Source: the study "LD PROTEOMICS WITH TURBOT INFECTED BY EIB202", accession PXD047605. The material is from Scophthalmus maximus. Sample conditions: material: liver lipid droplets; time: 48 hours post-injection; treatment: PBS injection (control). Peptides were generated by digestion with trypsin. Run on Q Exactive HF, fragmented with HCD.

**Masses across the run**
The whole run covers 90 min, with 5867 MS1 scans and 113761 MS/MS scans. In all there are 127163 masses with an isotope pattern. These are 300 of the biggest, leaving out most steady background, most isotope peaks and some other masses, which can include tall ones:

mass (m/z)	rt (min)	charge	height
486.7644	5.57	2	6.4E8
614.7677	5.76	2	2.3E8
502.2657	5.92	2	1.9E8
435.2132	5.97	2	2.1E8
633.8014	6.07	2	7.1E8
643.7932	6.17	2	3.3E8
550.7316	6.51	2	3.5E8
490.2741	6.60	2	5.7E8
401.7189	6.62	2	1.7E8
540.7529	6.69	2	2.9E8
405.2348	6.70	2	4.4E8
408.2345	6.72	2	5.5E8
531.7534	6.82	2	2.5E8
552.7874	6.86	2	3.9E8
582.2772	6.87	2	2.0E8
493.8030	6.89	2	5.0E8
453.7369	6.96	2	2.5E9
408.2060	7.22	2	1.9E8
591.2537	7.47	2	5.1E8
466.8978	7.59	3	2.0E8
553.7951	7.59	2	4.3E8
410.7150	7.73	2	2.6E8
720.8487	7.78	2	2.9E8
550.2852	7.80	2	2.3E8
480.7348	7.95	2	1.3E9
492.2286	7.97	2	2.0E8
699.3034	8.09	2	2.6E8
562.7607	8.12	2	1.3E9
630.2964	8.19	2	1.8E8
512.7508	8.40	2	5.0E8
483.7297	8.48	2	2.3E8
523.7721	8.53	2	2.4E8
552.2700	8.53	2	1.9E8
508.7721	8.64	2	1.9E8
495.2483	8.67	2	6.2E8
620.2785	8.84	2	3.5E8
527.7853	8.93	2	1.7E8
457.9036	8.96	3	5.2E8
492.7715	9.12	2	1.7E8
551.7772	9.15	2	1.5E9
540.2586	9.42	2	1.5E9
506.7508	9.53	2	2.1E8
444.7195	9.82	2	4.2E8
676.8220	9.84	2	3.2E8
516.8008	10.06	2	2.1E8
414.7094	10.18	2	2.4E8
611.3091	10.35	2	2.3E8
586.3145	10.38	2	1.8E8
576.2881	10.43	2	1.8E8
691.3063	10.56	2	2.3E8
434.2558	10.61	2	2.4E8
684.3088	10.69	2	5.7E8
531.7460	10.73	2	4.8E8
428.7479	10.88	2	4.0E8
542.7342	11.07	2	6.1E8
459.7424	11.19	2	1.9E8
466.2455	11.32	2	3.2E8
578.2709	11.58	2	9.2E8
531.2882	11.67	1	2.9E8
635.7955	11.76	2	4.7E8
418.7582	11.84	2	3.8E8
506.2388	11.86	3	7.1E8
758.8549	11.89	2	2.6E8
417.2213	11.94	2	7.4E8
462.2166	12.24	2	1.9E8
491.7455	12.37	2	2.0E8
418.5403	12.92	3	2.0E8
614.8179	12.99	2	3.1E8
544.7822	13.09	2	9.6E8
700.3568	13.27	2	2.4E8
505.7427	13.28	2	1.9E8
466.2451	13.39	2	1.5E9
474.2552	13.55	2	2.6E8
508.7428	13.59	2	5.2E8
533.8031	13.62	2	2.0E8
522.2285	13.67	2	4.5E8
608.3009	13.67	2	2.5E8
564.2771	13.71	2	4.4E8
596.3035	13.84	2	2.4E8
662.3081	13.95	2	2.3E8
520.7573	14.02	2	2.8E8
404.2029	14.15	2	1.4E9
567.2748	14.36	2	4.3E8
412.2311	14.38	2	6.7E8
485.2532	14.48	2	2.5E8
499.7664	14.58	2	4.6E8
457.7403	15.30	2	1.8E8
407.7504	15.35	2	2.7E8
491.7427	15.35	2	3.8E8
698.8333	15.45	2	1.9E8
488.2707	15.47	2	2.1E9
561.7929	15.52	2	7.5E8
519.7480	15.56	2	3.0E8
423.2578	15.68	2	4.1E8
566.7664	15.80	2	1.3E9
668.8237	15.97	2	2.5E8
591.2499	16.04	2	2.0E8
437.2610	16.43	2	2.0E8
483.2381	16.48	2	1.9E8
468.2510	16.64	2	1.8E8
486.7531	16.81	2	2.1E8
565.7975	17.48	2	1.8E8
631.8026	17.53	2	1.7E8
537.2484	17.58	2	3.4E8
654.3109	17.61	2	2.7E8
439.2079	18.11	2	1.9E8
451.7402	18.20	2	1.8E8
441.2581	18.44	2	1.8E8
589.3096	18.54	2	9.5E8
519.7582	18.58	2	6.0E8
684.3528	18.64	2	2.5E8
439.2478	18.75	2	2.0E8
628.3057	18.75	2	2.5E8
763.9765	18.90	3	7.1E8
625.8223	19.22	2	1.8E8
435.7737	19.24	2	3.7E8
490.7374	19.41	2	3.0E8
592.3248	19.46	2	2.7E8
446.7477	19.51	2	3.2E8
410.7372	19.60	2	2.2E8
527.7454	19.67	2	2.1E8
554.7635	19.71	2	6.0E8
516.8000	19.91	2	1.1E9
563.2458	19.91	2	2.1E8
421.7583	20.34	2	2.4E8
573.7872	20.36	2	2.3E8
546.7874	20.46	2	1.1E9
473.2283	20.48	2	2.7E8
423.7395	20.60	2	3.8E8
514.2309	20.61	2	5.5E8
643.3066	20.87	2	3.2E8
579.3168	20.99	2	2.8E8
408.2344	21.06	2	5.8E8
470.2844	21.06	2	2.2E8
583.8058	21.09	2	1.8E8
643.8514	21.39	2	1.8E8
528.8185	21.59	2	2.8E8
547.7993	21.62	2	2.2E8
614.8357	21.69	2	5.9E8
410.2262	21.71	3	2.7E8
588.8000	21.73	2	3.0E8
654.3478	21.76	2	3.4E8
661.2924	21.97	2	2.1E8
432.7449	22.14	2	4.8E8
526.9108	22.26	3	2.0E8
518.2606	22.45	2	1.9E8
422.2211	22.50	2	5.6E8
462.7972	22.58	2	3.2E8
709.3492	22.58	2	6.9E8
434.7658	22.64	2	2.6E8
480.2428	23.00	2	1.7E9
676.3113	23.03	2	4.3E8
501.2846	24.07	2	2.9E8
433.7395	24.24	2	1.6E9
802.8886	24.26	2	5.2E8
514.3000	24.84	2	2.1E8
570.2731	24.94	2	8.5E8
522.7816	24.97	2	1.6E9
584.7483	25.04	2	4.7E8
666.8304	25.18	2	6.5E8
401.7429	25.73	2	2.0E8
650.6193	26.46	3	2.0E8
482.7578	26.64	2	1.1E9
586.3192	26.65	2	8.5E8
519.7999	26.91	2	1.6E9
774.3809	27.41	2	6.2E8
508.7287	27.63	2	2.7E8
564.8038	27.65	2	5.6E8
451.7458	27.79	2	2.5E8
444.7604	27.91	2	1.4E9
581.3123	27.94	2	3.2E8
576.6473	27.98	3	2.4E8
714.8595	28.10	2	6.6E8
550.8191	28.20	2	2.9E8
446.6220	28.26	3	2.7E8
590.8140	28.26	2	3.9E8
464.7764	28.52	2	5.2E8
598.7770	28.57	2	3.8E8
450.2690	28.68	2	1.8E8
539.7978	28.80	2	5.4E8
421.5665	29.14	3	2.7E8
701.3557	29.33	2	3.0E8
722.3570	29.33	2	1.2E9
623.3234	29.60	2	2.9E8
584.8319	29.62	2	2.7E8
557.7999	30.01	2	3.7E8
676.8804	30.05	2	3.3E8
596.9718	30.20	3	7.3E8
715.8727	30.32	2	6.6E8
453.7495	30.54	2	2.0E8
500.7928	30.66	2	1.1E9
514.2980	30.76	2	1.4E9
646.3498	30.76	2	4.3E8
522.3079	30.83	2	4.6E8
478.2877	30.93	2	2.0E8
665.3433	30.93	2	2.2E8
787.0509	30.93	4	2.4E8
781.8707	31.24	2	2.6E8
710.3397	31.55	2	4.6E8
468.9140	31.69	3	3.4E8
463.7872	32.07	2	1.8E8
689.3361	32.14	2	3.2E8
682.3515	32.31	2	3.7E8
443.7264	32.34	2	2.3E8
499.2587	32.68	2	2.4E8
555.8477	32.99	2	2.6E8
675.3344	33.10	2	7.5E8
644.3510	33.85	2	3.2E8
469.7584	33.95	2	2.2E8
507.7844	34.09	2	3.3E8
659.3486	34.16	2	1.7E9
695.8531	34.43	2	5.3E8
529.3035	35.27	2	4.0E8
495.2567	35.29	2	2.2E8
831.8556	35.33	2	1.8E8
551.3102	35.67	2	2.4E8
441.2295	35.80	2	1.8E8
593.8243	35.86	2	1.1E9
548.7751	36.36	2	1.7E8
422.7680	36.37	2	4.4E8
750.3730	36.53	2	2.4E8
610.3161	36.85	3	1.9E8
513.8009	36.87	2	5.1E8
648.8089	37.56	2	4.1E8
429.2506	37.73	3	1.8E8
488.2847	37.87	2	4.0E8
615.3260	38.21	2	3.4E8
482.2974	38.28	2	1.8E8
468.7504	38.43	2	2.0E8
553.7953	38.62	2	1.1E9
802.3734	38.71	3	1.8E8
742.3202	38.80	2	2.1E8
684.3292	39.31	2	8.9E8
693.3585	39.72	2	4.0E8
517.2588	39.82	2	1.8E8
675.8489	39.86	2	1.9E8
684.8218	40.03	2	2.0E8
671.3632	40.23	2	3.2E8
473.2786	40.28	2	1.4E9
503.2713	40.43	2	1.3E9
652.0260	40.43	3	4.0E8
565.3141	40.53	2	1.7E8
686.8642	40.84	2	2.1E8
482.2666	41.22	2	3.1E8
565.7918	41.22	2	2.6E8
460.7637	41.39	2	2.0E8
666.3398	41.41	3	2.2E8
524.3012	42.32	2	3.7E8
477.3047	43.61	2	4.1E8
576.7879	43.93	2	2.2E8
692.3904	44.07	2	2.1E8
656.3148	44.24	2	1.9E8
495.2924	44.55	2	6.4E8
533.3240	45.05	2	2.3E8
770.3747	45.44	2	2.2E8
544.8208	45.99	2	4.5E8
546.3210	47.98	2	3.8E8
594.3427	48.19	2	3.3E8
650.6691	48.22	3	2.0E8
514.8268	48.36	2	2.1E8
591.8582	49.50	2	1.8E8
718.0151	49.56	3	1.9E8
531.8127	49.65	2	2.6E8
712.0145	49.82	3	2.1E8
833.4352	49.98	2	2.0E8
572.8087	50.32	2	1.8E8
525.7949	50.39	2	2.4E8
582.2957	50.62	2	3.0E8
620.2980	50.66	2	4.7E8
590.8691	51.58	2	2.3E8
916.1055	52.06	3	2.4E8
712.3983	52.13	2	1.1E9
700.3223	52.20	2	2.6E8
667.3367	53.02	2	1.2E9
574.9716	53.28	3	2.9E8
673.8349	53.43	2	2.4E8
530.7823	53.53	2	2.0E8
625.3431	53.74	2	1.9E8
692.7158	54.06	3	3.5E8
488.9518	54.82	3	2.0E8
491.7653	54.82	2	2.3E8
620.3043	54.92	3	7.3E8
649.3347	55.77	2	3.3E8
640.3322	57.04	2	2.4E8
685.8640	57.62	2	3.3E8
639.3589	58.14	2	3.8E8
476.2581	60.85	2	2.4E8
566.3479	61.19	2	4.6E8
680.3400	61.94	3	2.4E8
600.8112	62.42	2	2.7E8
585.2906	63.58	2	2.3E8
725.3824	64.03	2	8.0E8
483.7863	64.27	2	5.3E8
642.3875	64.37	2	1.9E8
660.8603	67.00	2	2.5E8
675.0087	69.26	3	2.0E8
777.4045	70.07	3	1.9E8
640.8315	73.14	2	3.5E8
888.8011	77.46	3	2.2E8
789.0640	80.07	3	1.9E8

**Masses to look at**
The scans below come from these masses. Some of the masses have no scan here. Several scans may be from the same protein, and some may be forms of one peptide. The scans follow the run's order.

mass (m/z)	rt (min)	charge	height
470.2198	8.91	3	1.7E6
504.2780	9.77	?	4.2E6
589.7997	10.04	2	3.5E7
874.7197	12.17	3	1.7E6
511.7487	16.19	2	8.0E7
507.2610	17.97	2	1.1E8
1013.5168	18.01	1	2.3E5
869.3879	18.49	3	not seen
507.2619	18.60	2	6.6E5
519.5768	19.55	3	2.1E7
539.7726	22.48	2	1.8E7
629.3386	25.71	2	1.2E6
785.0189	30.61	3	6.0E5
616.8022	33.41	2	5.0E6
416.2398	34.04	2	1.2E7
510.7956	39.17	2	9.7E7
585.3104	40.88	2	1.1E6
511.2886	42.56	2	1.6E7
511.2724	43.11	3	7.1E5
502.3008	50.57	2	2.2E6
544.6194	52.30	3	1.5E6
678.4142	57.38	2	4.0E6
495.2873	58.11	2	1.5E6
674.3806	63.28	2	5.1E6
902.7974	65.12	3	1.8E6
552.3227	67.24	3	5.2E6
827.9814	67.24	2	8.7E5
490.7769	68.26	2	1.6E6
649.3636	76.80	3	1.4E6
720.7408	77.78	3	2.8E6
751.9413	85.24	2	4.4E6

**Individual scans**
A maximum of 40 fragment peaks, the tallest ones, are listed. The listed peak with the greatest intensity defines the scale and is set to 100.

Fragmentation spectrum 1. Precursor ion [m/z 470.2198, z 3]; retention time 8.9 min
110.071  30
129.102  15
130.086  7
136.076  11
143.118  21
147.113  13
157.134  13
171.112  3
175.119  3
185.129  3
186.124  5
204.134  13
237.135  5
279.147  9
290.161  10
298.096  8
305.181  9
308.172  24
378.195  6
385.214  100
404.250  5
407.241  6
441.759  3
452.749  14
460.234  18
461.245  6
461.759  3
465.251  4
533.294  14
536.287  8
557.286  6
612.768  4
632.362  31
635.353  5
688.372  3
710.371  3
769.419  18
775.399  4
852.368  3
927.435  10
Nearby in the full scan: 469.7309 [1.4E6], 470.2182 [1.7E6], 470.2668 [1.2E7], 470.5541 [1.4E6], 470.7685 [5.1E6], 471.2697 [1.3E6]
Rank 1: ALC[+57.0215]HPGESPPMGR (fairly high, 90%)
Protein: Synaptophysin-like 2a (SYPL2, A0A8D2ZM44)
Identified fragments: 110.071 [H immonium], 157.134 [a2], 175.119 [y1], 185.129 [b2], 279.147 [y5^2], 460.234 [y4], 557.286 [y5], 612.768 [y11^2], 852.368 [b8], 927.435 [y9]
Probably co-isolated: GIHVEVTGK (2+, m/z 470.27): 147.113 [y1], 171.112 [b2], 204.134 [y2], 305.181 [y3], 308.172 [b3], 404.250 [y4], 407.241 [b4], 533.294 [y5], 536.287 [b5], 632.362 [y6], 635.353 [b6], 769.419 [y7]

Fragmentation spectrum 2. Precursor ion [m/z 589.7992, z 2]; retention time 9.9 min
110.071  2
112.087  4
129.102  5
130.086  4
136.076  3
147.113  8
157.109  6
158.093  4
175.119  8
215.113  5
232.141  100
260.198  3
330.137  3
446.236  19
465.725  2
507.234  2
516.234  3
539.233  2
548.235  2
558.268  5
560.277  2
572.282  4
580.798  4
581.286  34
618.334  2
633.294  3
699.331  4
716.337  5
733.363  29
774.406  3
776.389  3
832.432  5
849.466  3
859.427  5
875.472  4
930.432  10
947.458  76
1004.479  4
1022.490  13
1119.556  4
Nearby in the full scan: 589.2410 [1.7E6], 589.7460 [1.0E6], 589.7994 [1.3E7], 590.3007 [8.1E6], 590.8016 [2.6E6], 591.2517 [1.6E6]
Rank 1: RYGIQDVDGR (high, 99%)
Protein: Dehydrogenase/reductase (SDR family) member 1 (dhrs1, A0A8D3DKA7)
Identified fragments: 112.087 [R-NH3 immonium], 136.076 [Y immonium], 157.109 [y1-H2O], 158.093 [y1-NH3], 175.119 [y1], 215.113 [y2-NH3], 232.141 [y2], 330.137 [y3-NH3], 446.236 [y4], 580.798 [prec-H2O^2], 581.286 [prec-NH3^2], 618.334 [b5], 716.337 [b6-NH3], 733.363 [b6], 832.432 [b7], 859.427 [y8], 930.432 [b8-NH3], 947.458 [b8], 1004.479 [b9], 1022.490 [y9]

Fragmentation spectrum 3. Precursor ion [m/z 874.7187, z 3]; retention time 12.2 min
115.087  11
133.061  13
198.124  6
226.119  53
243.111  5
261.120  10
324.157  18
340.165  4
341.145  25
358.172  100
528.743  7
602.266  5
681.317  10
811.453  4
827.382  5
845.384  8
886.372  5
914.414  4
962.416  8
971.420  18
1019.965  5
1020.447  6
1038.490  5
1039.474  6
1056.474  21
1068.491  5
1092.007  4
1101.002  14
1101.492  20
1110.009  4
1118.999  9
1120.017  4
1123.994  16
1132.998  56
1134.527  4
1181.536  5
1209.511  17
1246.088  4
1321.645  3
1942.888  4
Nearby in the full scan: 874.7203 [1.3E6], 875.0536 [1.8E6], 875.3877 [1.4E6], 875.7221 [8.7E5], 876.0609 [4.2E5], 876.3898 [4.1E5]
Rank 1: ETSFHKDPNPPATM[+15.9949]EEGGPPEPQN (fairly high, 90%)
Protein: Synaptophysin-like 2a (SYPL2, A0A8D2ZM44)
Identified fragments: 133.061 [y1], 198.124 [PQ-CO internal], 226.119 [PQ internal], 243.111 [y2-H2O], 261.120 [y2], 324.157 [PPE internal], 340.165 [y3-H2O], 341.145 [y3-NH3], 358.172 [y3], 528.743 [b9^2], 602.266 [b5], 681.317 [y6], 827.382 [b7-H2O], 845.384 [b7], 914.414 [b16^2], 962.416 [b18-H2O^2], 971.420 [b18^2], 1056.474 [b9], 1068.491 [b20^2], 1123.994 [b21-H2O^2], 1132.998 [b21^2], 1181.536 [b22^2]

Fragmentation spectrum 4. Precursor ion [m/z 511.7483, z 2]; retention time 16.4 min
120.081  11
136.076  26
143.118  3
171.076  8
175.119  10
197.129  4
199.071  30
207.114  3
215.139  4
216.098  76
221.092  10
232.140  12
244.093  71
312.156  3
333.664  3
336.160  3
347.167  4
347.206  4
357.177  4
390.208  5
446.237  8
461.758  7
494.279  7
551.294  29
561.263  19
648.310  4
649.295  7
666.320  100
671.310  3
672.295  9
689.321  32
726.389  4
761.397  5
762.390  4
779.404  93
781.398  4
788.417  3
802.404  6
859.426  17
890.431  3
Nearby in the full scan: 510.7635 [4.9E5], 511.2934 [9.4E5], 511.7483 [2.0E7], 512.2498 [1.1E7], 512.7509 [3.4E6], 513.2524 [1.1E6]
Against scan 2, this peptide measures about 156.10 Da lighter. The peaks in common include scan 2's y1, y2, y4 and y8.
Rank 1: YGIQDVDGR (high, 99%)
Protein: Dehydrogenase/reductase (SDR family) member 1 (dhrs1, A0A8D3DKA7)
Identified fragments: 136.076 [Y immonium], 175.119 [y1], 221.092 [b2], 232.140 [y2], 336.160 [y6-H2O^2], 347.167 [y3], 357.177 [IQD internal], 446.237 [y4], 561.263 [y5], 671.310 [y6-H2O], 672.295 [y6-NH3], 689.321 [y6], 802.404 [y7], 859.426 [y8]

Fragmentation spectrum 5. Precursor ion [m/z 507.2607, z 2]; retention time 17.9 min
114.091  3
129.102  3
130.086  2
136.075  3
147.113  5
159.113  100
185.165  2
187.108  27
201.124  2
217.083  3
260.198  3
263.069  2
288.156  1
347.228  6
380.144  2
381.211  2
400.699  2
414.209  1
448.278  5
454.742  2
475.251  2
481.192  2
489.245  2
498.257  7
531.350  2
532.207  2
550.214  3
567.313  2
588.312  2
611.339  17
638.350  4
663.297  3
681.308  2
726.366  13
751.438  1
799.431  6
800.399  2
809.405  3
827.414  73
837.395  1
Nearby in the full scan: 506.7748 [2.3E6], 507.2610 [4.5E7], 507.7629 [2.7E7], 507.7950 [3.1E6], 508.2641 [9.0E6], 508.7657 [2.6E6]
Rank 1: SVTDYTSLK (high, 99%)
Protein: Dehydrogenase/reductase (SDR family) member 1 (dhrs1, A0A8D3DKA7)
Identified fragments: 129.102 [y1-H2O], 130.086 [y1-NH3], 136.075 [Y immonium], 147.113 [y1], 159.113 [a2], 187.108 [b2], 201.124 [VT internal], 217.083 [TD internal], 260.198 [y2], 288.156 [b3], 347.228 [y3], 380.144 [TDY internal], 414.209 [y7^2], 448.278 [y4], 454.742 [y8-H2O^2], 481.192 [TDYT internal], 498.257 [prec-H2O^2], 611.339 [y5], 726.366 [y6], 809.405 [y7-H2O], 827.414 [y7]

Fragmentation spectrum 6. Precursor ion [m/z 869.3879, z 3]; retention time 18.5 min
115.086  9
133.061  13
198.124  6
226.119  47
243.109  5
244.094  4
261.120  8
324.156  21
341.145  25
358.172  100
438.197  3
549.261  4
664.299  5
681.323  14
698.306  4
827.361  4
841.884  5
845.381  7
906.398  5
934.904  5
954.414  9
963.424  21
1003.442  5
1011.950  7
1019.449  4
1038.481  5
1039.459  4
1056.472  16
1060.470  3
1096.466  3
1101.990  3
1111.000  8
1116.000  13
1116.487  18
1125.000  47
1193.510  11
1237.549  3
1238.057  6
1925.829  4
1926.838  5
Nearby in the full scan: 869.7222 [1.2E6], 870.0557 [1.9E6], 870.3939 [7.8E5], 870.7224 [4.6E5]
Against scan 3, the neutral mass is about 15.99 Da lighter. Shared peaks include that scan's b7, b9, y1, y2, y3 and y6. Shifted by that mass, divided by the ion's charge: scan 3's b16^2 to 906.398, b18^2 to 963.424, b21^2 to 1125.000.
Rank 1: ETSFHKDPNPPATMEEGGPPEPQN (fairly high, 90%)
Protein: Synaptophysin-like 2a (SYPL2, A0A8D2ZM44)
Identified fragments: 133.061 [y1], 198.124 [PQ-CO internal], 226.119 [PQ internal], 243.109 [y2-H2O], 244.094 [y2-NH3], 261.120 [y2], 324.156 [PPE internal], 341.145 [y3-NH3], 358.172 [y3], 664.299 [y6-NH3], 681.323 [y6], 827.361 [b7-H2O], 841.884 [b15^2], 845.381 [b7], 906.398 [b16^2], 934.904 [b17^2], 954.414 [b18-H2O^2], 963.424 [b18^2], 1003.442 [b19-NH3^2], 1011.950 [b19^2], 1039.459 [b9-NH3], 1056.472 [b9], 1060.470 [b20^2], 1116.000 [b21-H2O^2], 1116.487 [b21-NH3^2], 1125.000 [b21^2], 1237.549 [b23^2], 1238.057 [b23^2 M+1], 1925.829 [b18], 1926.838 [b18 M+1]

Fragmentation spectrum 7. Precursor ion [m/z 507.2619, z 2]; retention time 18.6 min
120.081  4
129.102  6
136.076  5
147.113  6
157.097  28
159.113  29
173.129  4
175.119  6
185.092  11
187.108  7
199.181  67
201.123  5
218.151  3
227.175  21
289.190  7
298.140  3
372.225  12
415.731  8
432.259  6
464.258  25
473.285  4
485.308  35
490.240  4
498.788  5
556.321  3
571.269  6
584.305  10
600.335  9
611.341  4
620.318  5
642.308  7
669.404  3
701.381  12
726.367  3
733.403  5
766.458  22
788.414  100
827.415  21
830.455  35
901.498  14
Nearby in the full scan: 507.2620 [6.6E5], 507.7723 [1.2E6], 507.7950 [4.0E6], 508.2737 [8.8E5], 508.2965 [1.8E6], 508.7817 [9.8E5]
Same precursor as scan 5. Shared peaks include scan 5's b2, y1, y5, y6 and y7.
Rank 1: SVTDYTSLK (fairly high, 90%)
Protein: Dehydrogenase/reductase (SDR family) member 1 (dhrs1, A0A8D3DKA7)
Identified fragments: 129.102 [y1-H2O], 136.076 [Y immonium], 147.113 [y1], 159.113 [a2], 187.108 [b2], 611.341 [y5], 726.367 [y6], 827.415 [y7]
Probably co-isolated: LLSTDPVAAK (2+, m/z 507.80): 218.151 [y2], 227.175 [b2], 289.190 [y3], 485.308 [y5], 600.335 [y6], 701.381 [y7], 788.414 [y8], 901.498 [y9]

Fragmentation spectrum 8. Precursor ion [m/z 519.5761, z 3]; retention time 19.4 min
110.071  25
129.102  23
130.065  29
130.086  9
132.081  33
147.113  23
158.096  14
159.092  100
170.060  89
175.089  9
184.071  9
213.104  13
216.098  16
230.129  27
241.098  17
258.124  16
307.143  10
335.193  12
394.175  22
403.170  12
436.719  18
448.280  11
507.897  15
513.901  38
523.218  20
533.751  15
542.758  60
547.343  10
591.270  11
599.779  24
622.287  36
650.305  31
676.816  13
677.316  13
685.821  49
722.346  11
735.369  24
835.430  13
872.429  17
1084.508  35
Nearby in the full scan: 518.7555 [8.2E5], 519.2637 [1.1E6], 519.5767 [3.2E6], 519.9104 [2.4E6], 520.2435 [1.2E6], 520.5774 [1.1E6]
Rank 1: WATNPDHLVESC[+57.0215]K (high, 99%)
Protein: Synaptophysin-like 2a (SYPL2, A0A8D2ZM44)
Identified fragments: 110.071 [H immonium], 129.102 [y1-H2O], 130.086 [y1-NH3], 147.113 [y1], 159.092 [W immonium], 216.098 [TN internal], 230.129 [a2], 258.124 [b2], 307.143 [y2], 394.175 [y3], 403.170 [b7-NH3^2], 436.719 [y7^2], 513.901 [prec-NH3^3], 523.218 [y4], 533.751 [y9-H2O^2], 542.758 [y9^2], 591.270 [y10-NH3^2], 599.779 [y10^2], 622.287 [y5], 650.305 [y11^2], 676.816 [y12-H2O^2], 677.316 [y12-H2O^2 M+1], 685.821 [y12^2], 735.369 [y6], 872.429 [y7], 1084.508 [y9]

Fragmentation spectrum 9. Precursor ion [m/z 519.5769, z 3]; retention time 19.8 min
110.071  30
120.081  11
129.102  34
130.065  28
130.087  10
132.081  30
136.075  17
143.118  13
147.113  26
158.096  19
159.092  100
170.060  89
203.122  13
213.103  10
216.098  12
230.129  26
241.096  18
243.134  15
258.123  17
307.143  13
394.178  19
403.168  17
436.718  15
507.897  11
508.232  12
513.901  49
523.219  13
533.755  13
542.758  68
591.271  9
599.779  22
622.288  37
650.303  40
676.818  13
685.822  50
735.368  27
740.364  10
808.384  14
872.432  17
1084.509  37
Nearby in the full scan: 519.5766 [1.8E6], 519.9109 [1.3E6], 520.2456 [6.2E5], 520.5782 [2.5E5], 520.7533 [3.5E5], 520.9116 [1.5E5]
Same precursor as scan 8 and at about the same time. Shared peaks include scan 8's y6, y7, y7^2, y9, y9^2, y10^2, y11^2 and y12^2.
Rank 1: WATNPDHLVESC[+57.0215]K (high, 99%)
Protein: Synaptophysin-like 2a (SYPL2, A0A8D2ZM44)
Identified fragments: 110.071 [H immonium], 129.102 [y1-H2O], 130.087 [y1-NH3], 147.113 [y1], 159.092 [W immonium], 216.098 [TN internal], 230.129 [a2], 258.123 [b2], 307.143 [y2], 394.178 [y3], 403.168 [b7-NH3^2], 436.718 [y7^2], 513.901 [prec-NH3^3], 523.219 [y4], 533.755 [y9-H2O^2], 542.758 [y9^2], 591.271 [y10-NH3^2], 599.779 [y10^2], 622.288 [y5], 650.303 [y11^2], 676.818 [y12-H2O^2], 685.822 [y12^2], 735.368 [y6], 872.432 [y7], 1084.509 [y9]

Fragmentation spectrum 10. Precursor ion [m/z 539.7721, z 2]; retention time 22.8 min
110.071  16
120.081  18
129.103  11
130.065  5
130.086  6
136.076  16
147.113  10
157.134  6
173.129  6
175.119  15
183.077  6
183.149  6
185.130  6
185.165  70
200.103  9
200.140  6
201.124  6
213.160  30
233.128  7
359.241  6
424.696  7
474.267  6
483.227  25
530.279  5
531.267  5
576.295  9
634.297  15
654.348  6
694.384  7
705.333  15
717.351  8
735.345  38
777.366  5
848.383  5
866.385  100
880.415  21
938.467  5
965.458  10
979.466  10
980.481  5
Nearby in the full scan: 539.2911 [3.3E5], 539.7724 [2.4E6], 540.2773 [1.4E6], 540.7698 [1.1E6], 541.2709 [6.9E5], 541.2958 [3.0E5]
Rank 1: VIMTC[+57.0215]DLAR (high, 99%)
Protein: Dehydrogenase/reductase (SDR family) member 1 (dhrs1, A0A8D3DKA7)
Identified fragments: 157.134 [LA-CO internal], 175.119 [y1], 185.130 [LA internal], 185.165 [a2], 213.160 [b2], 359.241 [y3], 474.267 [y4], 634.297 [y5], 735.345 [y6], 848.383 [y7-H2O], 866.385 [y7], 979.466 [y8]

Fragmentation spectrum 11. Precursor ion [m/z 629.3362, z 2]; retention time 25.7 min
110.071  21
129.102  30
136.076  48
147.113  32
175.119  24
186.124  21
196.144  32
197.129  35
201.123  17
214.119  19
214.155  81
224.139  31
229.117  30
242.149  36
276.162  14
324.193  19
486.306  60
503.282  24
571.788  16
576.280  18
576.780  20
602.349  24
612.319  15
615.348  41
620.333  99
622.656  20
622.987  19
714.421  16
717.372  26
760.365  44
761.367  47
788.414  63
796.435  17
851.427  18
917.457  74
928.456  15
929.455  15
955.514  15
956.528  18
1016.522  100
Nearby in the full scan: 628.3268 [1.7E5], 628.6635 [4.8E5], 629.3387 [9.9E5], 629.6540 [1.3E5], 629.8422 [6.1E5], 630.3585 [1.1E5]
Rank 1: QIVEADVNLEK (high, 99%)
Protein: P-type phospholipid transporter (LOC118312226, A0A8D3B8V2)
Identified fragments: 129.102 [y1-H2O], 147.113 [y1], 186.124 [VN-CO internal], 201.123 [VE-CO internal], 214.119 [VN internal], 214.155 [a2], 224.139 [b2-H2O], 229.117 [VE internal], 242.149 [b2], 324.193 [b3-NH3], 503.282 [y4], 602.349 [y5], 620.333 [prec-H2O^2], 717.372 [y6], 788.414 [y7], 851.427 [b8-H2O], 917.457 [y8], 1016.522 [y9]

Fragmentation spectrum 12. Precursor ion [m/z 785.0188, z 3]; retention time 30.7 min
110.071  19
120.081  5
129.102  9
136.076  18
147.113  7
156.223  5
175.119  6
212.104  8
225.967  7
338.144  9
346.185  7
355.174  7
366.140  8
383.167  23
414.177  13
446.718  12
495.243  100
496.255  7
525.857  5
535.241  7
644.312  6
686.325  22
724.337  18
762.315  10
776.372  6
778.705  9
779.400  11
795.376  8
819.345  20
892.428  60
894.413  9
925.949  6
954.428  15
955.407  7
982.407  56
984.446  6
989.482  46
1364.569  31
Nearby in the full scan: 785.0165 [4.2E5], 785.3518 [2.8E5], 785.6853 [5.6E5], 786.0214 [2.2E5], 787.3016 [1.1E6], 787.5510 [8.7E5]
Rank 1: [+42.0106]-SFHYGQGYPGGGNPPAGASYGGGR (fairly high, 90%)
Protein: Peflin (SMAX5B_011106, A0A2U9D101)
Identified fragments: 110.071 [H immonium], 120.081 [F immonium], 136.076 [Y immonium], 175.119 [y1], 212.104 [NP internal], 346.185 [y4], 383.167 [PGGGN internal], 414.177 [b3], 446.718 [y10^2], 495.243 [y11^2], 686.325 [y16^2], 724.337 [y8], 762.315 [b6], 795.376 [y9], 819.345 [b7], 892.428 [y10], 982.407 [b8], 989.482 [y11], 1364.569 [b13]

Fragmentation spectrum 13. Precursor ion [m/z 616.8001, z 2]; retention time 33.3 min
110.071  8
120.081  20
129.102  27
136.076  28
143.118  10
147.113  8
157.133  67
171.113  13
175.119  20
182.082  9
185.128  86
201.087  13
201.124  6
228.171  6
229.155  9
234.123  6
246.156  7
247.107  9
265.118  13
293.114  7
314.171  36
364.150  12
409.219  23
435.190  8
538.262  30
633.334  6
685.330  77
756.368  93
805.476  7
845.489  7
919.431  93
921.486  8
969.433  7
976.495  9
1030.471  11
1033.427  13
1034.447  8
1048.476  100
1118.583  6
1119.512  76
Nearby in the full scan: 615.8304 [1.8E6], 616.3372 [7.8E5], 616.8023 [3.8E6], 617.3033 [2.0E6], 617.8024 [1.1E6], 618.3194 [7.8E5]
Rank 1: IAEYAFEYAR (high, 99%)
Protein: Isocitrate dehydrogenase [NAD] subunit, mitochondrial (F2P81_006984, A0A6A4T0X0)
Identified fragments: 120.081 [F immonium], 136.076 [Y immonium], 157.133 [a2], 175.119 [y1], 185.128 [b2], 201.087 [AE internal], 246.156 [y2], 265.118 [EY-CO internal], 293.114 [EY internal], 314.171 [b3], 364.150 [AEY internal], 409.219 [y3], 435.190 [AEYA internal], 538.262 [y4], 685.330 [y5], 756.368 [y6], 919.431 [y7], 969.433 [b8-H2O], 1030.471 [y8-H2O], 1048.476 [y8], 1119.512 [y9]

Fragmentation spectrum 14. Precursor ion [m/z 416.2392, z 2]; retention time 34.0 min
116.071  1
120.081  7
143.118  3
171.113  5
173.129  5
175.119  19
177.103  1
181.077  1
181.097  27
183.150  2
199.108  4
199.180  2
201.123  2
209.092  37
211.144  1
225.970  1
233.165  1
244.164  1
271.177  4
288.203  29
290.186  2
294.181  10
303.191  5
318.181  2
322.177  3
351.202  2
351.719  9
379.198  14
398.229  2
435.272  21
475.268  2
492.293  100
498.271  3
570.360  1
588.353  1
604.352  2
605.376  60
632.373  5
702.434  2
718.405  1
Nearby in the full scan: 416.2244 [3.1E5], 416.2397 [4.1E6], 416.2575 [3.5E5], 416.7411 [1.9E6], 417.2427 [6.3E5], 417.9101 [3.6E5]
Rank 1: EPLGFIR (high, 98%)
Protein: Synaptophysin-like 2a (SYPL2, A0A8D2ZM44)
Identified fragments: 120.081 [F immonium], 143.118 [LG-CO internal], 171.113 [LG internal], 175.119 [y1], 183.150 [PL-CO internal], 199.108 [a2], 209.092 [b2-H2O], 211.144 [PL internal], 271.177 [y2-NH3], 288.203 [y2], 303.191 [y5^2], 318.181 [LGF internal], 322.177 [b3-H2O], 351.719 [y6^2], 379.198 [b4-H2O], 435.272 [y3], 475.268 [y4-NH3], 492.293 [y4], 588.353 [y5-NH3], 605.376 [y5], 702.434 [y6]

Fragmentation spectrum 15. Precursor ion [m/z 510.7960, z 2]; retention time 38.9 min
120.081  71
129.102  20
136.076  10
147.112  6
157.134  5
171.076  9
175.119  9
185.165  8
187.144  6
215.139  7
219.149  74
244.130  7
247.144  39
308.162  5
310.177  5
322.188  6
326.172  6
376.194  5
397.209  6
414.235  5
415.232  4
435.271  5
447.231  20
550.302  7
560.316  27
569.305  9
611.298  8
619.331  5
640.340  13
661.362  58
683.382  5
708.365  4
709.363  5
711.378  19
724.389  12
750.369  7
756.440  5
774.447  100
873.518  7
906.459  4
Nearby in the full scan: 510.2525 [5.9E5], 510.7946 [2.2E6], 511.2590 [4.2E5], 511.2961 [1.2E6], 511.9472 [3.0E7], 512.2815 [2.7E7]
Rank 1: FVLTLANSR (high, 99%)
Protein: Dehydrogenase/reductase (SDR family) member 1 (dhrs1, A0A8D3DKA7)
Identified fragments: 120.081 [F immonium], 175.119 [y1], 187.144 [LT-CO internal], 215.139 [LT internal], 219.149 [a2], 247.144 [b2], 376.194 [y3], 447.231 [y4], 560.316 [y5], 661.362 [y6], 756.440 [y7-H2O], 774.447 [y7], 873.518 [y8]

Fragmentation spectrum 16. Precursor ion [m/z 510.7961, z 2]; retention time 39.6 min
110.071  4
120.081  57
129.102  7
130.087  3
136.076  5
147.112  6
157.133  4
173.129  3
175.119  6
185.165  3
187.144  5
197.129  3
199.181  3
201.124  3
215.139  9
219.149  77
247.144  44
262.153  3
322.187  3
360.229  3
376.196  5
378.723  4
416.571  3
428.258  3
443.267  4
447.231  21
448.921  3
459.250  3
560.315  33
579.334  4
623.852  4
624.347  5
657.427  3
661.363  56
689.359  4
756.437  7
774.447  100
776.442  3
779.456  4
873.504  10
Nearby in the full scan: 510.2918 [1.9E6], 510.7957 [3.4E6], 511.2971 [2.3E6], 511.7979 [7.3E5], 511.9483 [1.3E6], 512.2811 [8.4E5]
Same precursor as scan 15. Recurring here: scan 15's b2, y1, y3, y4, y5, y6 and y7.
Rank 1: FVLTLANSR (high, 99%)
Protein: Dehydrogenase/reductase (SDR family) member 1 (dhrs1, A0A8D3DKA7)
Identified fragments: 120.081 [F immonium], 175.119 [y1], 187.144 [LT-CO internal], 197.129 [LT-H2O internal], 215.139 [LT internal], 219.149 [a2], 247.144 [b2], 262.153 [y2], 360.229 [b3], 376.196 [y3], 378.723 [y7-H2O^2], 428.258 [y8-H2O^2], 443.267 [b4-H2O], 447.231 [y4], 560.315 [y5], 661.363 [y6], 756.437 [y7-H2O], 774.447 [y7]
Probably co-isolated: AHIHLASLQSSLSLGHLPR (4+, m/z 510.04): 322.187 [b3], 459.250 [b4], 579.334 [y5], 779.456 [y7]

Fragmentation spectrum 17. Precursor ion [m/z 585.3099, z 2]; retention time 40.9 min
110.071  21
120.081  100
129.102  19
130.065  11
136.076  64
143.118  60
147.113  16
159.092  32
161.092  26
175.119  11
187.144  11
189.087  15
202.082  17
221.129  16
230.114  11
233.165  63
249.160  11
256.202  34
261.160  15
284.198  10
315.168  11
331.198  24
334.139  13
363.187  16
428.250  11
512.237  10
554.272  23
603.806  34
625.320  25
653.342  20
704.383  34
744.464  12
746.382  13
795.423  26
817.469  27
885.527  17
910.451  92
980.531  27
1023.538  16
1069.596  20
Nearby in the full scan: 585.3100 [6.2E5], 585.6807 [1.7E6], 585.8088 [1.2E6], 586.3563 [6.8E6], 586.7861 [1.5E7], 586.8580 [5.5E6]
Rank 1: TSYLTELVDK as its M+1 isotope (fairly high, 85%)
Protein: non-specific serine/threonine protein kinase (stk24b, A0A8D2ZE36)
Identified fragments: 129.102 [y1-H2O], 136.076 [Y immonium], 147.113 [y1], 161.092 [a2], 189.087 [b2], 334.139 [b3-H2O], 704.383 [y6], 817.469 [y7], 980.531 [y8]

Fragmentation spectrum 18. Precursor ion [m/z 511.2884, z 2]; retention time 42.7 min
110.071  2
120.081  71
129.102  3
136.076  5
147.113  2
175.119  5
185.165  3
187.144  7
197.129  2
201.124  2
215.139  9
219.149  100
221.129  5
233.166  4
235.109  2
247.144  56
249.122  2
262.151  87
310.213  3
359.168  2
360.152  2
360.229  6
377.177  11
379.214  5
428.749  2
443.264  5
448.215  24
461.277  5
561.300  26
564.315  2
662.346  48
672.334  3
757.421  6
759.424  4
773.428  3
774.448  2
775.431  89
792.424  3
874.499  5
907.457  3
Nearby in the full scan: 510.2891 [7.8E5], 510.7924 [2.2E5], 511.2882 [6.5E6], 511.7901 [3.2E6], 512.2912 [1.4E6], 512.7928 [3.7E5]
Against scan 16, the neutral mass is about 0.98 Da heavier. Shared peaks include that scan's b2, b3, y1 and y2. Moved by the same mass: scan 16's y3 to 377.177, y4 to 448.215, y5 to 561.300, y6 to 662.346, y7 to 775.431.
Rank 1: FVLTLAN[+0.9840]SR (high, 99%)
Protein: Dehydrogenase/reductase (SDR family) member 1 (dhrs1, A0A8D3DKA7)
Identified fragments: 120.081 [F immonium], 175.119 [y1], 187.144 [LT-CO internal], 197.129 [LT-H2O internal], 215.139 [LT internal], 219.149 [a2], 247.144 [b2], 262.151 [y2], 359.168 [y3-H2O], 360.152 [y3-NH3], 360.229 [b3], 377.177 [y3], 379.214 [y7-H2O^2], 428.749 [y8-H2O^2], 443.264 [b4-H2O], 448.215 [y4], 461.277 [b4], 561.300 [y5], 662.346 [y6], 757.421 [y7-H2O], 775.431 [y7], 874.499 [y8]

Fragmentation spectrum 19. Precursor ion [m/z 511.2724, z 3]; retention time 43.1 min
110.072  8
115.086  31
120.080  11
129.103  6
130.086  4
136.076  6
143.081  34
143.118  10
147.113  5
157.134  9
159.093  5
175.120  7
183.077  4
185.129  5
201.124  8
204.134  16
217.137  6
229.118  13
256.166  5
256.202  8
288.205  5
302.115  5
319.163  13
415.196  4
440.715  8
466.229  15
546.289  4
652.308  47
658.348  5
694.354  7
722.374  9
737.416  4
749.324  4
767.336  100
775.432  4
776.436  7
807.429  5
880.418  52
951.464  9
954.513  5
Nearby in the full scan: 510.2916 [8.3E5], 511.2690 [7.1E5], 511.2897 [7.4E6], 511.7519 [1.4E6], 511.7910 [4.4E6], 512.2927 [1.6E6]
Rank 1: AQQLHFIENYLR (fairly high, 90%)
Protein: Ethanolamine kinase (chka, A0A8D3D5T1)
Identified fragments: 110.072 [H immonium], 120.080 [F immonium], 136.076 [Y immonium], 175.120 [y1], 183.077 [b2-NH3], 288.205 [y2], 546.289 [y8^2], 658.348 [y10-NH3^2], 694.354 [y5], 722.374 [y11-NH3^2], 807.429 [y6], 954.513 [y7]
Probably co-isolated: AAIDWFDGK (2+, m/z 511.75): 143.081 [b2], 147.113 [y1], 204.134 [y2], 256.166 [b3], 319.163 [y3], 466.229 [y4], 652.308 [y5], 767.336 [y6], 951.464 [y8]

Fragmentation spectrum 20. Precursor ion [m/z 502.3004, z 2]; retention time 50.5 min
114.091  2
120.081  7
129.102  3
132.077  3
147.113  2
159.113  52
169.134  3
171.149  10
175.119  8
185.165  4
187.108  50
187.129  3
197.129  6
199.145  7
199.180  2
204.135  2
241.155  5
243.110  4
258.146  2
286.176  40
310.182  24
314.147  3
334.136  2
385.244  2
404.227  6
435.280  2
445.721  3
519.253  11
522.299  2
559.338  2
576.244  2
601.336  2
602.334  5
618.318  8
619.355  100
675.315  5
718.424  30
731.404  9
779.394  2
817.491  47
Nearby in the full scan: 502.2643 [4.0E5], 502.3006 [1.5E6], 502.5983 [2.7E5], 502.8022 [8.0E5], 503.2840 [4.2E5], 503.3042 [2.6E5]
Rank 1: SVVVPSFLR (high, 99%)
Protein: Dehydrogenase/reductase (SDR family) member 1 (dhrs1, A0A8D3DKA7)
Identified fragments: 120.081 [F immonium], 159.113 [a2], 169.134 [VP-CO internal], 171.149 [VV-CO internal], 175.119 [y1], 187.108 [b2], 197.129 [VP internal], 199.145 [VV internal], 286.176 [b3], 310.182 [y5^2], 385.244 [b4], 522.299 [y4], 602.334 [y5-NH3], 619.355 [y5], 718.424 [y6], 817.491 [y7]

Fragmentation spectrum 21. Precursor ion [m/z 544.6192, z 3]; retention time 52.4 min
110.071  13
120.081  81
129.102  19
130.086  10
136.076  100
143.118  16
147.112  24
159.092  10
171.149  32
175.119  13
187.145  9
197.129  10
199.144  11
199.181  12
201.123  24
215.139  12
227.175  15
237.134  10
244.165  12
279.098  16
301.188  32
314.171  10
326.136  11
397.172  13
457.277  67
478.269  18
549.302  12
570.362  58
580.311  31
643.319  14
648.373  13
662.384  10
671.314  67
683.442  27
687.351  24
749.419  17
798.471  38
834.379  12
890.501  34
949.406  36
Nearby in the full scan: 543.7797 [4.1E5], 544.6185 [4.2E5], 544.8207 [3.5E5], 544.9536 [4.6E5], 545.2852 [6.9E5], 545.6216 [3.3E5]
Rank 1: VHETGFYDLLGVGPK (high, 99%)
Protein: Isocitrate dehydrogenase [NAD] subunit, mitochondrial (F2P81_006984, A0A6A4T0X0)
Identified fragments: 110.071 [H immonium], 120.081 [F immonium], 129.102 [y1-H2O], 130.086 [y1-NH3], 136.076 [Y immonium], 147.112 [y1], 199.181 [LL-CO internal], 227.175 [LL internal], 237.134 [b2], 244.165 [y2], 279.098 [YD internal], 301.188 [y3], 457.277 [y5], 570.362 [y6], 643.319 [a6], 671.314 [b6], 683.442 [y7], 798.471 [y8], 834.379 [b7], 949.406 [b8]

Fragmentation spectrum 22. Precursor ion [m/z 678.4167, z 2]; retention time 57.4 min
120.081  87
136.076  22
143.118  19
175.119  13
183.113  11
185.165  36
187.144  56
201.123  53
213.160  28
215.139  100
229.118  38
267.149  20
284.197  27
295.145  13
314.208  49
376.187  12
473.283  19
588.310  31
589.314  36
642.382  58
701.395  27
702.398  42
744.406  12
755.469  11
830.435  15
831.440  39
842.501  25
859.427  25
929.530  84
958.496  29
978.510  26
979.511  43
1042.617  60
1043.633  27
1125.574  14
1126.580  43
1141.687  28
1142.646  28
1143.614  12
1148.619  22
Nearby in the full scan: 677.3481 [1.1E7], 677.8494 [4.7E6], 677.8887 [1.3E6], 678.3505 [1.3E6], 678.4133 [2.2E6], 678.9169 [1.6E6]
Rank 1: TLVISSLPGEVIK (fairly high, 90%)
Protein: Isocitrate dehydrogenase [NAD] subunit, mitochondrial (F2P81_006984, A0A6A4T0X0)
Identified fragments: 187.144 [a2], 215.139 [b2], 314.208 [b3], 642.382 [y6], 755.469 [y7], 842.501 [y8], 929.530 [y9], 1042.617 [y10], 1141.687 [y11]
Probably co-isolated: LVAIVDVIDQNR (2+, m/z 677.89): 175.119 [y1], 213.160 [b2], 284.197 [b3], 744.406 [y6], 859.427 [y7], 958.496 [y8]

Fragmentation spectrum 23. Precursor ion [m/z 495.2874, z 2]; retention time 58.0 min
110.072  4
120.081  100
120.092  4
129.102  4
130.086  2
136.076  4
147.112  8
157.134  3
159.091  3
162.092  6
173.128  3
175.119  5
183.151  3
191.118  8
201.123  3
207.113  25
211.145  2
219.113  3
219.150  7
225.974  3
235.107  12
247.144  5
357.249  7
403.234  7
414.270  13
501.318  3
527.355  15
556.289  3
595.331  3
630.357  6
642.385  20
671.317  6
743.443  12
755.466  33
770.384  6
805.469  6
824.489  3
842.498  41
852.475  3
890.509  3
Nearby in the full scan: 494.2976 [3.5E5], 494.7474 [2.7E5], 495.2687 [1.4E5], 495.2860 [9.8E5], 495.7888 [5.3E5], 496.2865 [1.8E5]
Rank 1: FSLDLGPLK (high, 99%)
Protein: Synaptophysin-like 2a (SYPL2, A0A8D2ZM44)
Identified fragments: 120.081 [F immonium], 129.102 [y1-H2O], 130.086 [y1-NH3], 147.112 [y1], 173.128 [SL-CO internal], 183.151 [PL-CO internal], 201.123 [SL internal], 207.113 [a2], 211.145 [PL internal], 235.107 [b2], 357.249 [y3], 414.270 [y4], 527.355 [y5], 642.385 [y6], 755.466 [y7], 824.489 [y8-H2O], 842.498 [y8]

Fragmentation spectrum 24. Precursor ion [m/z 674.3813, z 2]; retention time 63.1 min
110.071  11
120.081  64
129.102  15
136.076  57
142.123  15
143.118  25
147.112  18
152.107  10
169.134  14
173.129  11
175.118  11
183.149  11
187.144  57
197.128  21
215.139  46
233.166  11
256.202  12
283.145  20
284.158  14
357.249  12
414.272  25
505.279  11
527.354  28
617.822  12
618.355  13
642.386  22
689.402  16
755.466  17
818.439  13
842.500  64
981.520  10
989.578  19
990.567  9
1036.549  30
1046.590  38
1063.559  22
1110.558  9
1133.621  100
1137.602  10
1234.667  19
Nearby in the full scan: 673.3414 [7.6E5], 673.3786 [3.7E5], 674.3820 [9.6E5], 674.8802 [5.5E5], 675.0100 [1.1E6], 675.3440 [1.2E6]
Against scan 23, this peptide measures about 358.19 Da heavier. Shared peaks include that scan's y1, y3, y4, y5, y6, y7 and y8.
Rank 1: LTSGFSLDLGPLK (high, 99%)
Protein: Synaptophysin-like 2a (SYPL2, A0A8D2ZM44)
Identified fragments: 120.081 [F immonium], 129.102 [y1-H2O], 147.112 [y1], 187.144 [a2], 197.128 [b2-H2O], 215.139 [b2], 284.158 [b3-H2O], 357.249 [y3], 414.272 [y4], 527.354 [y5], 642.386 [y6], 755.466 [y7], 842.500 [y8], 989.578 [y9], 1046.590 [y10], 1133.621 [y11], 1234.667 [y12]
Probably co-isolated: NSIQLQTQEYEALLNMK (3+, m/z 675.01): 505.279 [y4], 689.402 [y6], 818.439 [y7], 1110.558 [y9]

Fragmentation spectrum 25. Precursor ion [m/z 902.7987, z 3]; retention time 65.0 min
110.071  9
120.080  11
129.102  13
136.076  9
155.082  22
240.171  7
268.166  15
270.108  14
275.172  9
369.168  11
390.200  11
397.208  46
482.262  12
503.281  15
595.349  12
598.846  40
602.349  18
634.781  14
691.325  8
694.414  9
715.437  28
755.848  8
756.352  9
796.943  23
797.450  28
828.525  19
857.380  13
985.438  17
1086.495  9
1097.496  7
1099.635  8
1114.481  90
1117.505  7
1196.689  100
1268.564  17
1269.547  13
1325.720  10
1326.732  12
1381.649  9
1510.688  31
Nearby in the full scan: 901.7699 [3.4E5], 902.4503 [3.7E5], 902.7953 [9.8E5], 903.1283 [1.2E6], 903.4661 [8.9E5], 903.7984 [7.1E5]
Rank 1: ITFHGEGDQEPGLEPGDVIIVLDQK (fairly high, 90%)
Protein: Isocitrate dehydrogenase [NAD] subunit, mitochondrial (F2P81_006984, A0A6A4T0X0)
Identified fragments: 110.071 [H immonium], 120.080 [F immonium], 129.102 [y1-H2O], 155.082 [PG internal], 268.166 [PGL internal], 270.108 [PGD internal], 275.172 [y2], 390.200 [y3], 397.208 [EPGL internal], 482.262 [PGDVI internal], 503.281 [y4], 595.349 [PGDVII internal], 598.846 [y11^2], 602.349 [y5], 634.781 [b12^2], 691.325 [b13^2], 715.437 [y6], 755.848 [b14^2], 756.352 [b14^2 M+1], 796.943 [y15^2], 797.450 [y15^2 M+1], 828.525 [y7], 857.380 [b8], 985.438 [b9], 1099.635 [y10], 1114.481 [b10], 1196.689 [y11], 1268.564 [b12], 1325.720 [y12], 1326.732 [y12 M+1], 1381.649 [b13], 1510.688 [b14]

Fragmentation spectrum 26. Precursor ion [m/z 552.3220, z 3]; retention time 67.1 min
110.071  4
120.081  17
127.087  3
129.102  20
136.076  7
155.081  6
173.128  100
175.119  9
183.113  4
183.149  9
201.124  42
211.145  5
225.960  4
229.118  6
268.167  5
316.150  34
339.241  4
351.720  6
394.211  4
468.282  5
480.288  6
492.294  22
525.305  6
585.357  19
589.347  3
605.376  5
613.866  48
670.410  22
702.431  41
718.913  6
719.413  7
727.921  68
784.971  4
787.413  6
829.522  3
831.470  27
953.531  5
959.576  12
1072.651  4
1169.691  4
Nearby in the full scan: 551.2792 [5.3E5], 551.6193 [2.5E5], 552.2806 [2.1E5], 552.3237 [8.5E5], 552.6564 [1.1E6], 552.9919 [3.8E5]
Relative to scan 14, this peptide measures about 823.48 Da heavier. Recurring here: scan 14's y1, y4, y5, y6 and y6^2.
Rank 1: SLDLGPLKEPLGFIR (high, 99%)
Protein: Synaptophysin-like 2a (SYPL2, A0A8D2ZM44)
Identified fragments: 120.081 [F immonium], 127.087 [GP-CO internal], 155.081 [GP internal], 173.128 [a2], 175.119 [y1], 183.113 [b2-H2O], 183.149 [PL-CO internal], 201.124 [b2], 211.145 [PL internal], 229.118 [LD internal], 268.167 [LGP internal], 316.150 [b3], 339.241 [PLK internal], 351.720 [y6^2], 468.282 [PLKE internal], 480.288 [y8^2], 492.294 [y4], 585.357 [y10^2], 605.376 [y5], 613.866 [y11^2], 670.410 [y12^2], 702.431 [y6], 718.913 [y13-H2O^2], 719.413 [y13-NH3^2], 727.921 [y13^2], 831.470 [y7], 953.531 [b9], 959.576 [y8], 1072.651 [y9]

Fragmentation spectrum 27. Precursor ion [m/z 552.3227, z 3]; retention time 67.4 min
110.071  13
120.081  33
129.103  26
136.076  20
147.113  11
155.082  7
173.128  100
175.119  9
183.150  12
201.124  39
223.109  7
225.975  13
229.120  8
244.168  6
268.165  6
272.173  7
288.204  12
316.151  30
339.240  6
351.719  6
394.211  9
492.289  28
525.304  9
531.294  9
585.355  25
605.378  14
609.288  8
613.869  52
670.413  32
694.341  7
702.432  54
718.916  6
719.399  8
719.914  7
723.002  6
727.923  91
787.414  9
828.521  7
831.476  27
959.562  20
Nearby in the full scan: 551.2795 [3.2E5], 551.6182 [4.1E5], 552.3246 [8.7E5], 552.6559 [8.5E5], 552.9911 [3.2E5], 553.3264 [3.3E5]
Same precursor as scan 26 and at about the same time. The peaks in common include that scan's y6, y6^2, y7, y8, y10^2, y11^2, y12^2 and y13^2.
Rank 1: SLDLGPLKEPLGFIR (high, 99%)
Protein: Synaptophysin-like 2a (SYPL2, A0A8D2ZM44)
Identified fragments: 120.081 [F immonium], 155.082 [GP internal], 173.128 [a2], 175.119 [y1], 201.124 [b2], 229.120 [LD internal], 268.165 [LGP internal], 288.204 [y2], 316.151 [b3], 339.240 [PLK internal], 351.719 [y6^2], 492.289 [y4], 585.355 [y10^2], 605.378 [y5], 613.869 [y11^2], 670.413 [y12^2], 702.432 [y6], 718.916 [y13-H2O^2], 727.923 [y13^2], 831.476 [y7], 959.562 [y8]

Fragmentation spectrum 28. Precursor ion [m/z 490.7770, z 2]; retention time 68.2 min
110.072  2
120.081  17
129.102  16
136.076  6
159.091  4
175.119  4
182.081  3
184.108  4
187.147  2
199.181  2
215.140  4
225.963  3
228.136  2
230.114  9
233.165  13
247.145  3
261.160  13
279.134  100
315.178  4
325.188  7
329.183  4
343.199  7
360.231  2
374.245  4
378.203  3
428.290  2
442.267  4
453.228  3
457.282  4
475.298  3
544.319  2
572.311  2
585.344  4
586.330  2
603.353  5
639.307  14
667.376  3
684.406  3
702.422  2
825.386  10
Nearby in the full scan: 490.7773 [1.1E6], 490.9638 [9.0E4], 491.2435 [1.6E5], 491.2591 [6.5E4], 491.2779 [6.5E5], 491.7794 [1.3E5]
Rank 1: FLLTQVPY (high, 99%)
Protein: Dehydrogenase/reductase (SDR family) member 1 (dhrs1, A0A8D3DKA7)
Identified fragments: 120.081 [F immonium], 136.076 [Y immonium], 182.081 [y1], 215.140 [LT internal], 228.136 [QV internal], 230.114 [TQ internal], 233.165 [a2], 261.160 [b2], 279.134 [y2], 325.188 [QVP internal], 329.183 [TQV internal], 343.199 [LTQ internal], 374.245 [b3], 378.203 [y3], 442.267 [LTQV internal], 457.282 [b4-H2O], 475.298 [b4], 585.344 [b5-H2O], 586.330 [b5-NH3], 603.353 [b5], 684.406 [b6-H2O], 702.422 [b6]

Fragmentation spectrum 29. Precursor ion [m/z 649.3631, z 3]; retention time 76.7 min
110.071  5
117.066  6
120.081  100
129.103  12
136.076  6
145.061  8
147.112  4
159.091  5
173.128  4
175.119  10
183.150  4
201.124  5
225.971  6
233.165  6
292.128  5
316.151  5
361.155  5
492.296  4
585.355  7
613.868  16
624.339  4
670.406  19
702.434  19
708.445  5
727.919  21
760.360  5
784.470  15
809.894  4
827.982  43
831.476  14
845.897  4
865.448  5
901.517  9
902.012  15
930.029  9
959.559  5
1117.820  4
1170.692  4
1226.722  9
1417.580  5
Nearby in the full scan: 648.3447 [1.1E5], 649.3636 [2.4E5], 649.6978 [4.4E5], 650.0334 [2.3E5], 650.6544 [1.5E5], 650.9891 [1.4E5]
Compared with scan 27, this peptide measures about 291.12 Da heavier. Shared peaks include that scan's y4, y6, y7, y8, y10^2, y11^2, y12^2 and y13^2.
Rank 1: SGFSLDLGPLKEPLGFIR (high, 99%)
Protein: Synaptophysin-like 2a (SYPL2, A0A8D2ZM44)
Identified fragments: 117.066 [a2], 120.081 [F immonium], 145.061 [b2], 173.128 [SL-CO internal], 175.119 [y1], 201.124 [SL internal], 292.128 [b3], 316.151 [SLD internal], 361.155 [b4-H2O], 492.296 [y4], 585.355 [y10^2], 613.868 [y11^2], 670.406 [y12^2], 702.434 [y6], 727.919 [y13^2], 784.470 [y14^2], 827.982 [y15^2], 831.476 [y7], 901.517 [y16^2], 902.012 [y16^2 M+1], 930.029 [y17^2], 959.559 [y8], 1226.722 [y11]

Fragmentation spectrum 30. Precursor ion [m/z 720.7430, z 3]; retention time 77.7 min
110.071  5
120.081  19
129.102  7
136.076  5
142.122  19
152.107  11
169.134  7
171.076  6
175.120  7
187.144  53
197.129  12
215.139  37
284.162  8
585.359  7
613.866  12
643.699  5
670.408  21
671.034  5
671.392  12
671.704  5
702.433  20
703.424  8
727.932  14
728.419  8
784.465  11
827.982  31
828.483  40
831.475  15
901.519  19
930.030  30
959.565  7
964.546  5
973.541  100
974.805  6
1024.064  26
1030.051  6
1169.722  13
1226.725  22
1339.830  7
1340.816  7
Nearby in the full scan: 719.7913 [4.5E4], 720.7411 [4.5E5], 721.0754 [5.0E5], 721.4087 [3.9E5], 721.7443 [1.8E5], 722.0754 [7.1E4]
Against scan 29, the neutral mass is about 214.14 Da heavier. Shared peaks include scan 29's y11, y11^2, y12^2, y13^2, y14^2, y15^2, y16^2 and y17^2.
Rank 1: LTSGFSLDLGPLKEPLGFIR (high, 99%)
Protein: Synaptophysin-like 2a (SYPL2, A0A8D2ZM44)
Identified fragments: 120.081 [F immonium], 175.120 [y1], 187.144 [a2], 197.129 [b2-H2O], 215.139 [b2], 284.162 [b3-H2O], 585.359 [y10^2], 613.866 [y11^2], 670.408 [y12^2], 702.433 [y6], 727.932 [y13^2], 784.465 [y14^2], 827.982 [y15^2], 828.483 [y15^2 M+1], 831.475 [y7], 901.519 [y16^2], 930.030 [y17^2], 959.565 [y8], 964.546 [y18-H2O^2], 973.541 [y18^2], 1024.064 [y19^2], 1169.722 [y10], 1226.725 [y11], 1339.830 [y12]

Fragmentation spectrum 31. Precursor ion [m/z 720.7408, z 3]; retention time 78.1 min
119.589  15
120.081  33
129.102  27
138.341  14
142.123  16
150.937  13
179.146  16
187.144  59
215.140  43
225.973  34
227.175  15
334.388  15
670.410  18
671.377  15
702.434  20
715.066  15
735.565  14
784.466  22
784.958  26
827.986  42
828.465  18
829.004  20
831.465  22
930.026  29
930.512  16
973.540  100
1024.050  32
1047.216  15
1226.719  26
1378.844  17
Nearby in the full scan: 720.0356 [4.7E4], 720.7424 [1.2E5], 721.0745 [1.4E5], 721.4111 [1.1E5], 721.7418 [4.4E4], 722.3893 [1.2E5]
The same precursor as scan 30 and at about the same time. The peaks in common include scan 30's y7, y11, y12^2, y14^2, y15^2, y17^2, y18^2 and y19^2.
Rank 1: LTSGFSLDLGPLKEPLGFIR (fairly high, 90%)
Protein: Synaptophysin-like 2a (SYPL2, A0A8D2ZM44)
Identified fragments: 120.081 [F immonium], 187.144 [a2], 215.140 [b2], 670.410 [y12^2], 702.434 [y6], 715.066 [prec-NH3^3], 784.466 [y14^2], 827.986 [y15^2], 831.465 [y7], 930.026 [y17^2], 973.540 [y18^2], 1024.050 [y19^2], 1226.719 [y11]

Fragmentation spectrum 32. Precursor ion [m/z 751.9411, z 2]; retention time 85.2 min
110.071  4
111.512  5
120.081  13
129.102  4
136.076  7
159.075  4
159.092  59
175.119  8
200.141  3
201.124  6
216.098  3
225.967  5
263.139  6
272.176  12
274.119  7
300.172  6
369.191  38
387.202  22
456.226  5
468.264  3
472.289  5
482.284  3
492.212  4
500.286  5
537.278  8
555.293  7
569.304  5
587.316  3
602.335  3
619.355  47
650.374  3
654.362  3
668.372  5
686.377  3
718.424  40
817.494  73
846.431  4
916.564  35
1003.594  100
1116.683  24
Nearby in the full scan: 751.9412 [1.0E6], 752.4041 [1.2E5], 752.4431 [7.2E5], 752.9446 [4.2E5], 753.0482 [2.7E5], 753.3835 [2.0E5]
Against scan 20, this peptide measures about 499.28 Da heavier. Recurring here: that scan's y1, y5, y6 and y7.
Rank 1: LSWLSVVVPSFLR (high, 99%)
Protein: Dehydrogenase/reductase (SDR family) member 1 (dhrs1, A0A8D3DKA7)
Identified fragments: 120.081 [F immonium], 159.092 [W immonium], 175.119 [y1], 201.124 [b2], 272.176 [WL-CO internal], 274.119 [SW internal], 300.172 [WL internal], 369.191 [b3-H2O], 387.202 [b3], 472.289 [a4], 500.286 [b4], 569.304 [b5-H2O], 587.316 [b5], 602.335 [y5-NH3], 619.355 [y5], 668.372 [b6-H2O], 718.424 [y6], 817.494 [y7], 916.564 [y8], 1003.594 [y9], 1116.683 [y10]

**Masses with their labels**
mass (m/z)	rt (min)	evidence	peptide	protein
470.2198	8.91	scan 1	ALC[+57.0215]HPGESPPMGR	SYPL2
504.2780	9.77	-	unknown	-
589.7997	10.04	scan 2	RYGIQDVDGR	dhrs1
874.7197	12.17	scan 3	ETSFHKDPNPPATM[+15.9949]EEGGPPEPQN	SYPL2
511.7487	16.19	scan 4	YGIQDVDGR	dhrs1
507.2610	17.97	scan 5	SVTDYTSLK	dhrs1
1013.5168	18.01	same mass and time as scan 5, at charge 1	SVTDYTSLK	dhrs1
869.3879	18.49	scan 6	ETSFHKDPNPPATMEEGGPPEPQN	SYPL2
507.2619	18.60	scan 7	SVTDYTSLK	dhrs1
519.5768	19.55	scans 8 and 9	WATNPDHLVESC[+57.0215]K	SYPL2
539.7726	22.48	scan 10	VIMTC[+57.0215]DLAR	dhrs1
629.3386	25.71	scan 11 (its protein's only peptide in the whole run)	QIVEADVNLEK	P-type phospholipid transporter (A0A8D3B8V2) (rests on one peptide)
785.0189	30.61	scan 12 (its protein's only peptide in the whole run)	[+42.0106]-SFHYGQGYPGGGNPPAGASYGGGR	Peflin (A0A2U9D101) (rests on one peptide)
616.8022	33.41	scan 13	IAEYAFEYAR	Isocitrate dehydrogenase [NAD] subunit, mitochondrial (A0A6A4T0X0)
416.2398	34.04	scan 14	EPLGFIR	SYPL2
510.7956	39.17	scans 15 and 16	FVLTLANSR	dhrs1
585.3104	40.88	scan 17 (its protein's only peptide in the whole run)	TSYLTELVDK as its M+1 isotope	stk24b (rests on one peptide)
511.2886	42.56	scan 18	FVLTLAN[+0.9840]SR	dhrs1
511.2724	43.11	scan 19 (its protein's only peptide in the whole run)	AQQLHFIENYLR	chka (rests on one peptide)
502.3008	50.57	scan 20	SVVVPSFLR	dhrs1
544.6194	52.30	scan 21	VHETGFYDLLGVGPK	Isocitrate dehydrogenase [NAD] subunit, mitochondrial (A0A6A4T0X0)
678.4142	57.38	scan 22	TLVISSLPGEVIK	Isocitrate dehydrogenase [NAD] subunit, mitochondrial (A0A6A4T0X0)
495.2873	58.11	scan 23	FSLDLGPLK	SYPL2
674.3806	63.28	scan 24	LTSGFSLDLGPLK	SYPL2
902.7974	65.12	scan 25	ITFHGEGDQEPGLEPGDVIIVLDQK	Isocitrate dehydrogenase [NAD] subunit, mitochondrial (A0A6A4T0X0)
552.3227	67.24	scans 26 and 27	SLDLGPLKEPLGFIR	SYPL2
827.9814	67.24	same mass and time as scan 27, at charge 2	SLDLGPLKEPLGFIR	SYPL2
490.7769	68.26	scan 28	FLLTQVPY	dhrs1
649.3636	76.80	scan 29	SGFSLDLGPLKEPLGFIR	SYPL2
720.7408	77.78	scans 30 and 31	LTSGFSLDLGPLKEPLGFIR	SYPL2
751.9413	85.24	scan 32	LSWLSVVVPSFLR	dhrs1

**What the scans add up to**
- Scans 1, 3, 6, 8, 9, 14, 23, 24, 26, 27, 29, 30 and 31: 9 peptides of Synaptophysin-like 2a (SYPL2, A0A8D2ZM44). These scans cover residues 59-78, 217-242 and 267-290 of its 290 residues.
- Scans 2, 4, 5, 7, 10, 15, 16, 18, 20, 28 and 32: 8 peptides of Dehydrogenase/reductase (SDR family) member 1 (dhrs1, A0A8D3DKA7). These scans cover residues 259-307 and 311-319 of its 320 residues.
- Scans 13, 21, 22 and 25: 4 peptides of Isocitrate dehydrogenase [NAD] subunit, mitochondrial (F2P81_006984, A0A6A4T0X0). These scans cover residues 474-483, 704-718, 847-871 and 909-921 of its 1021 residues.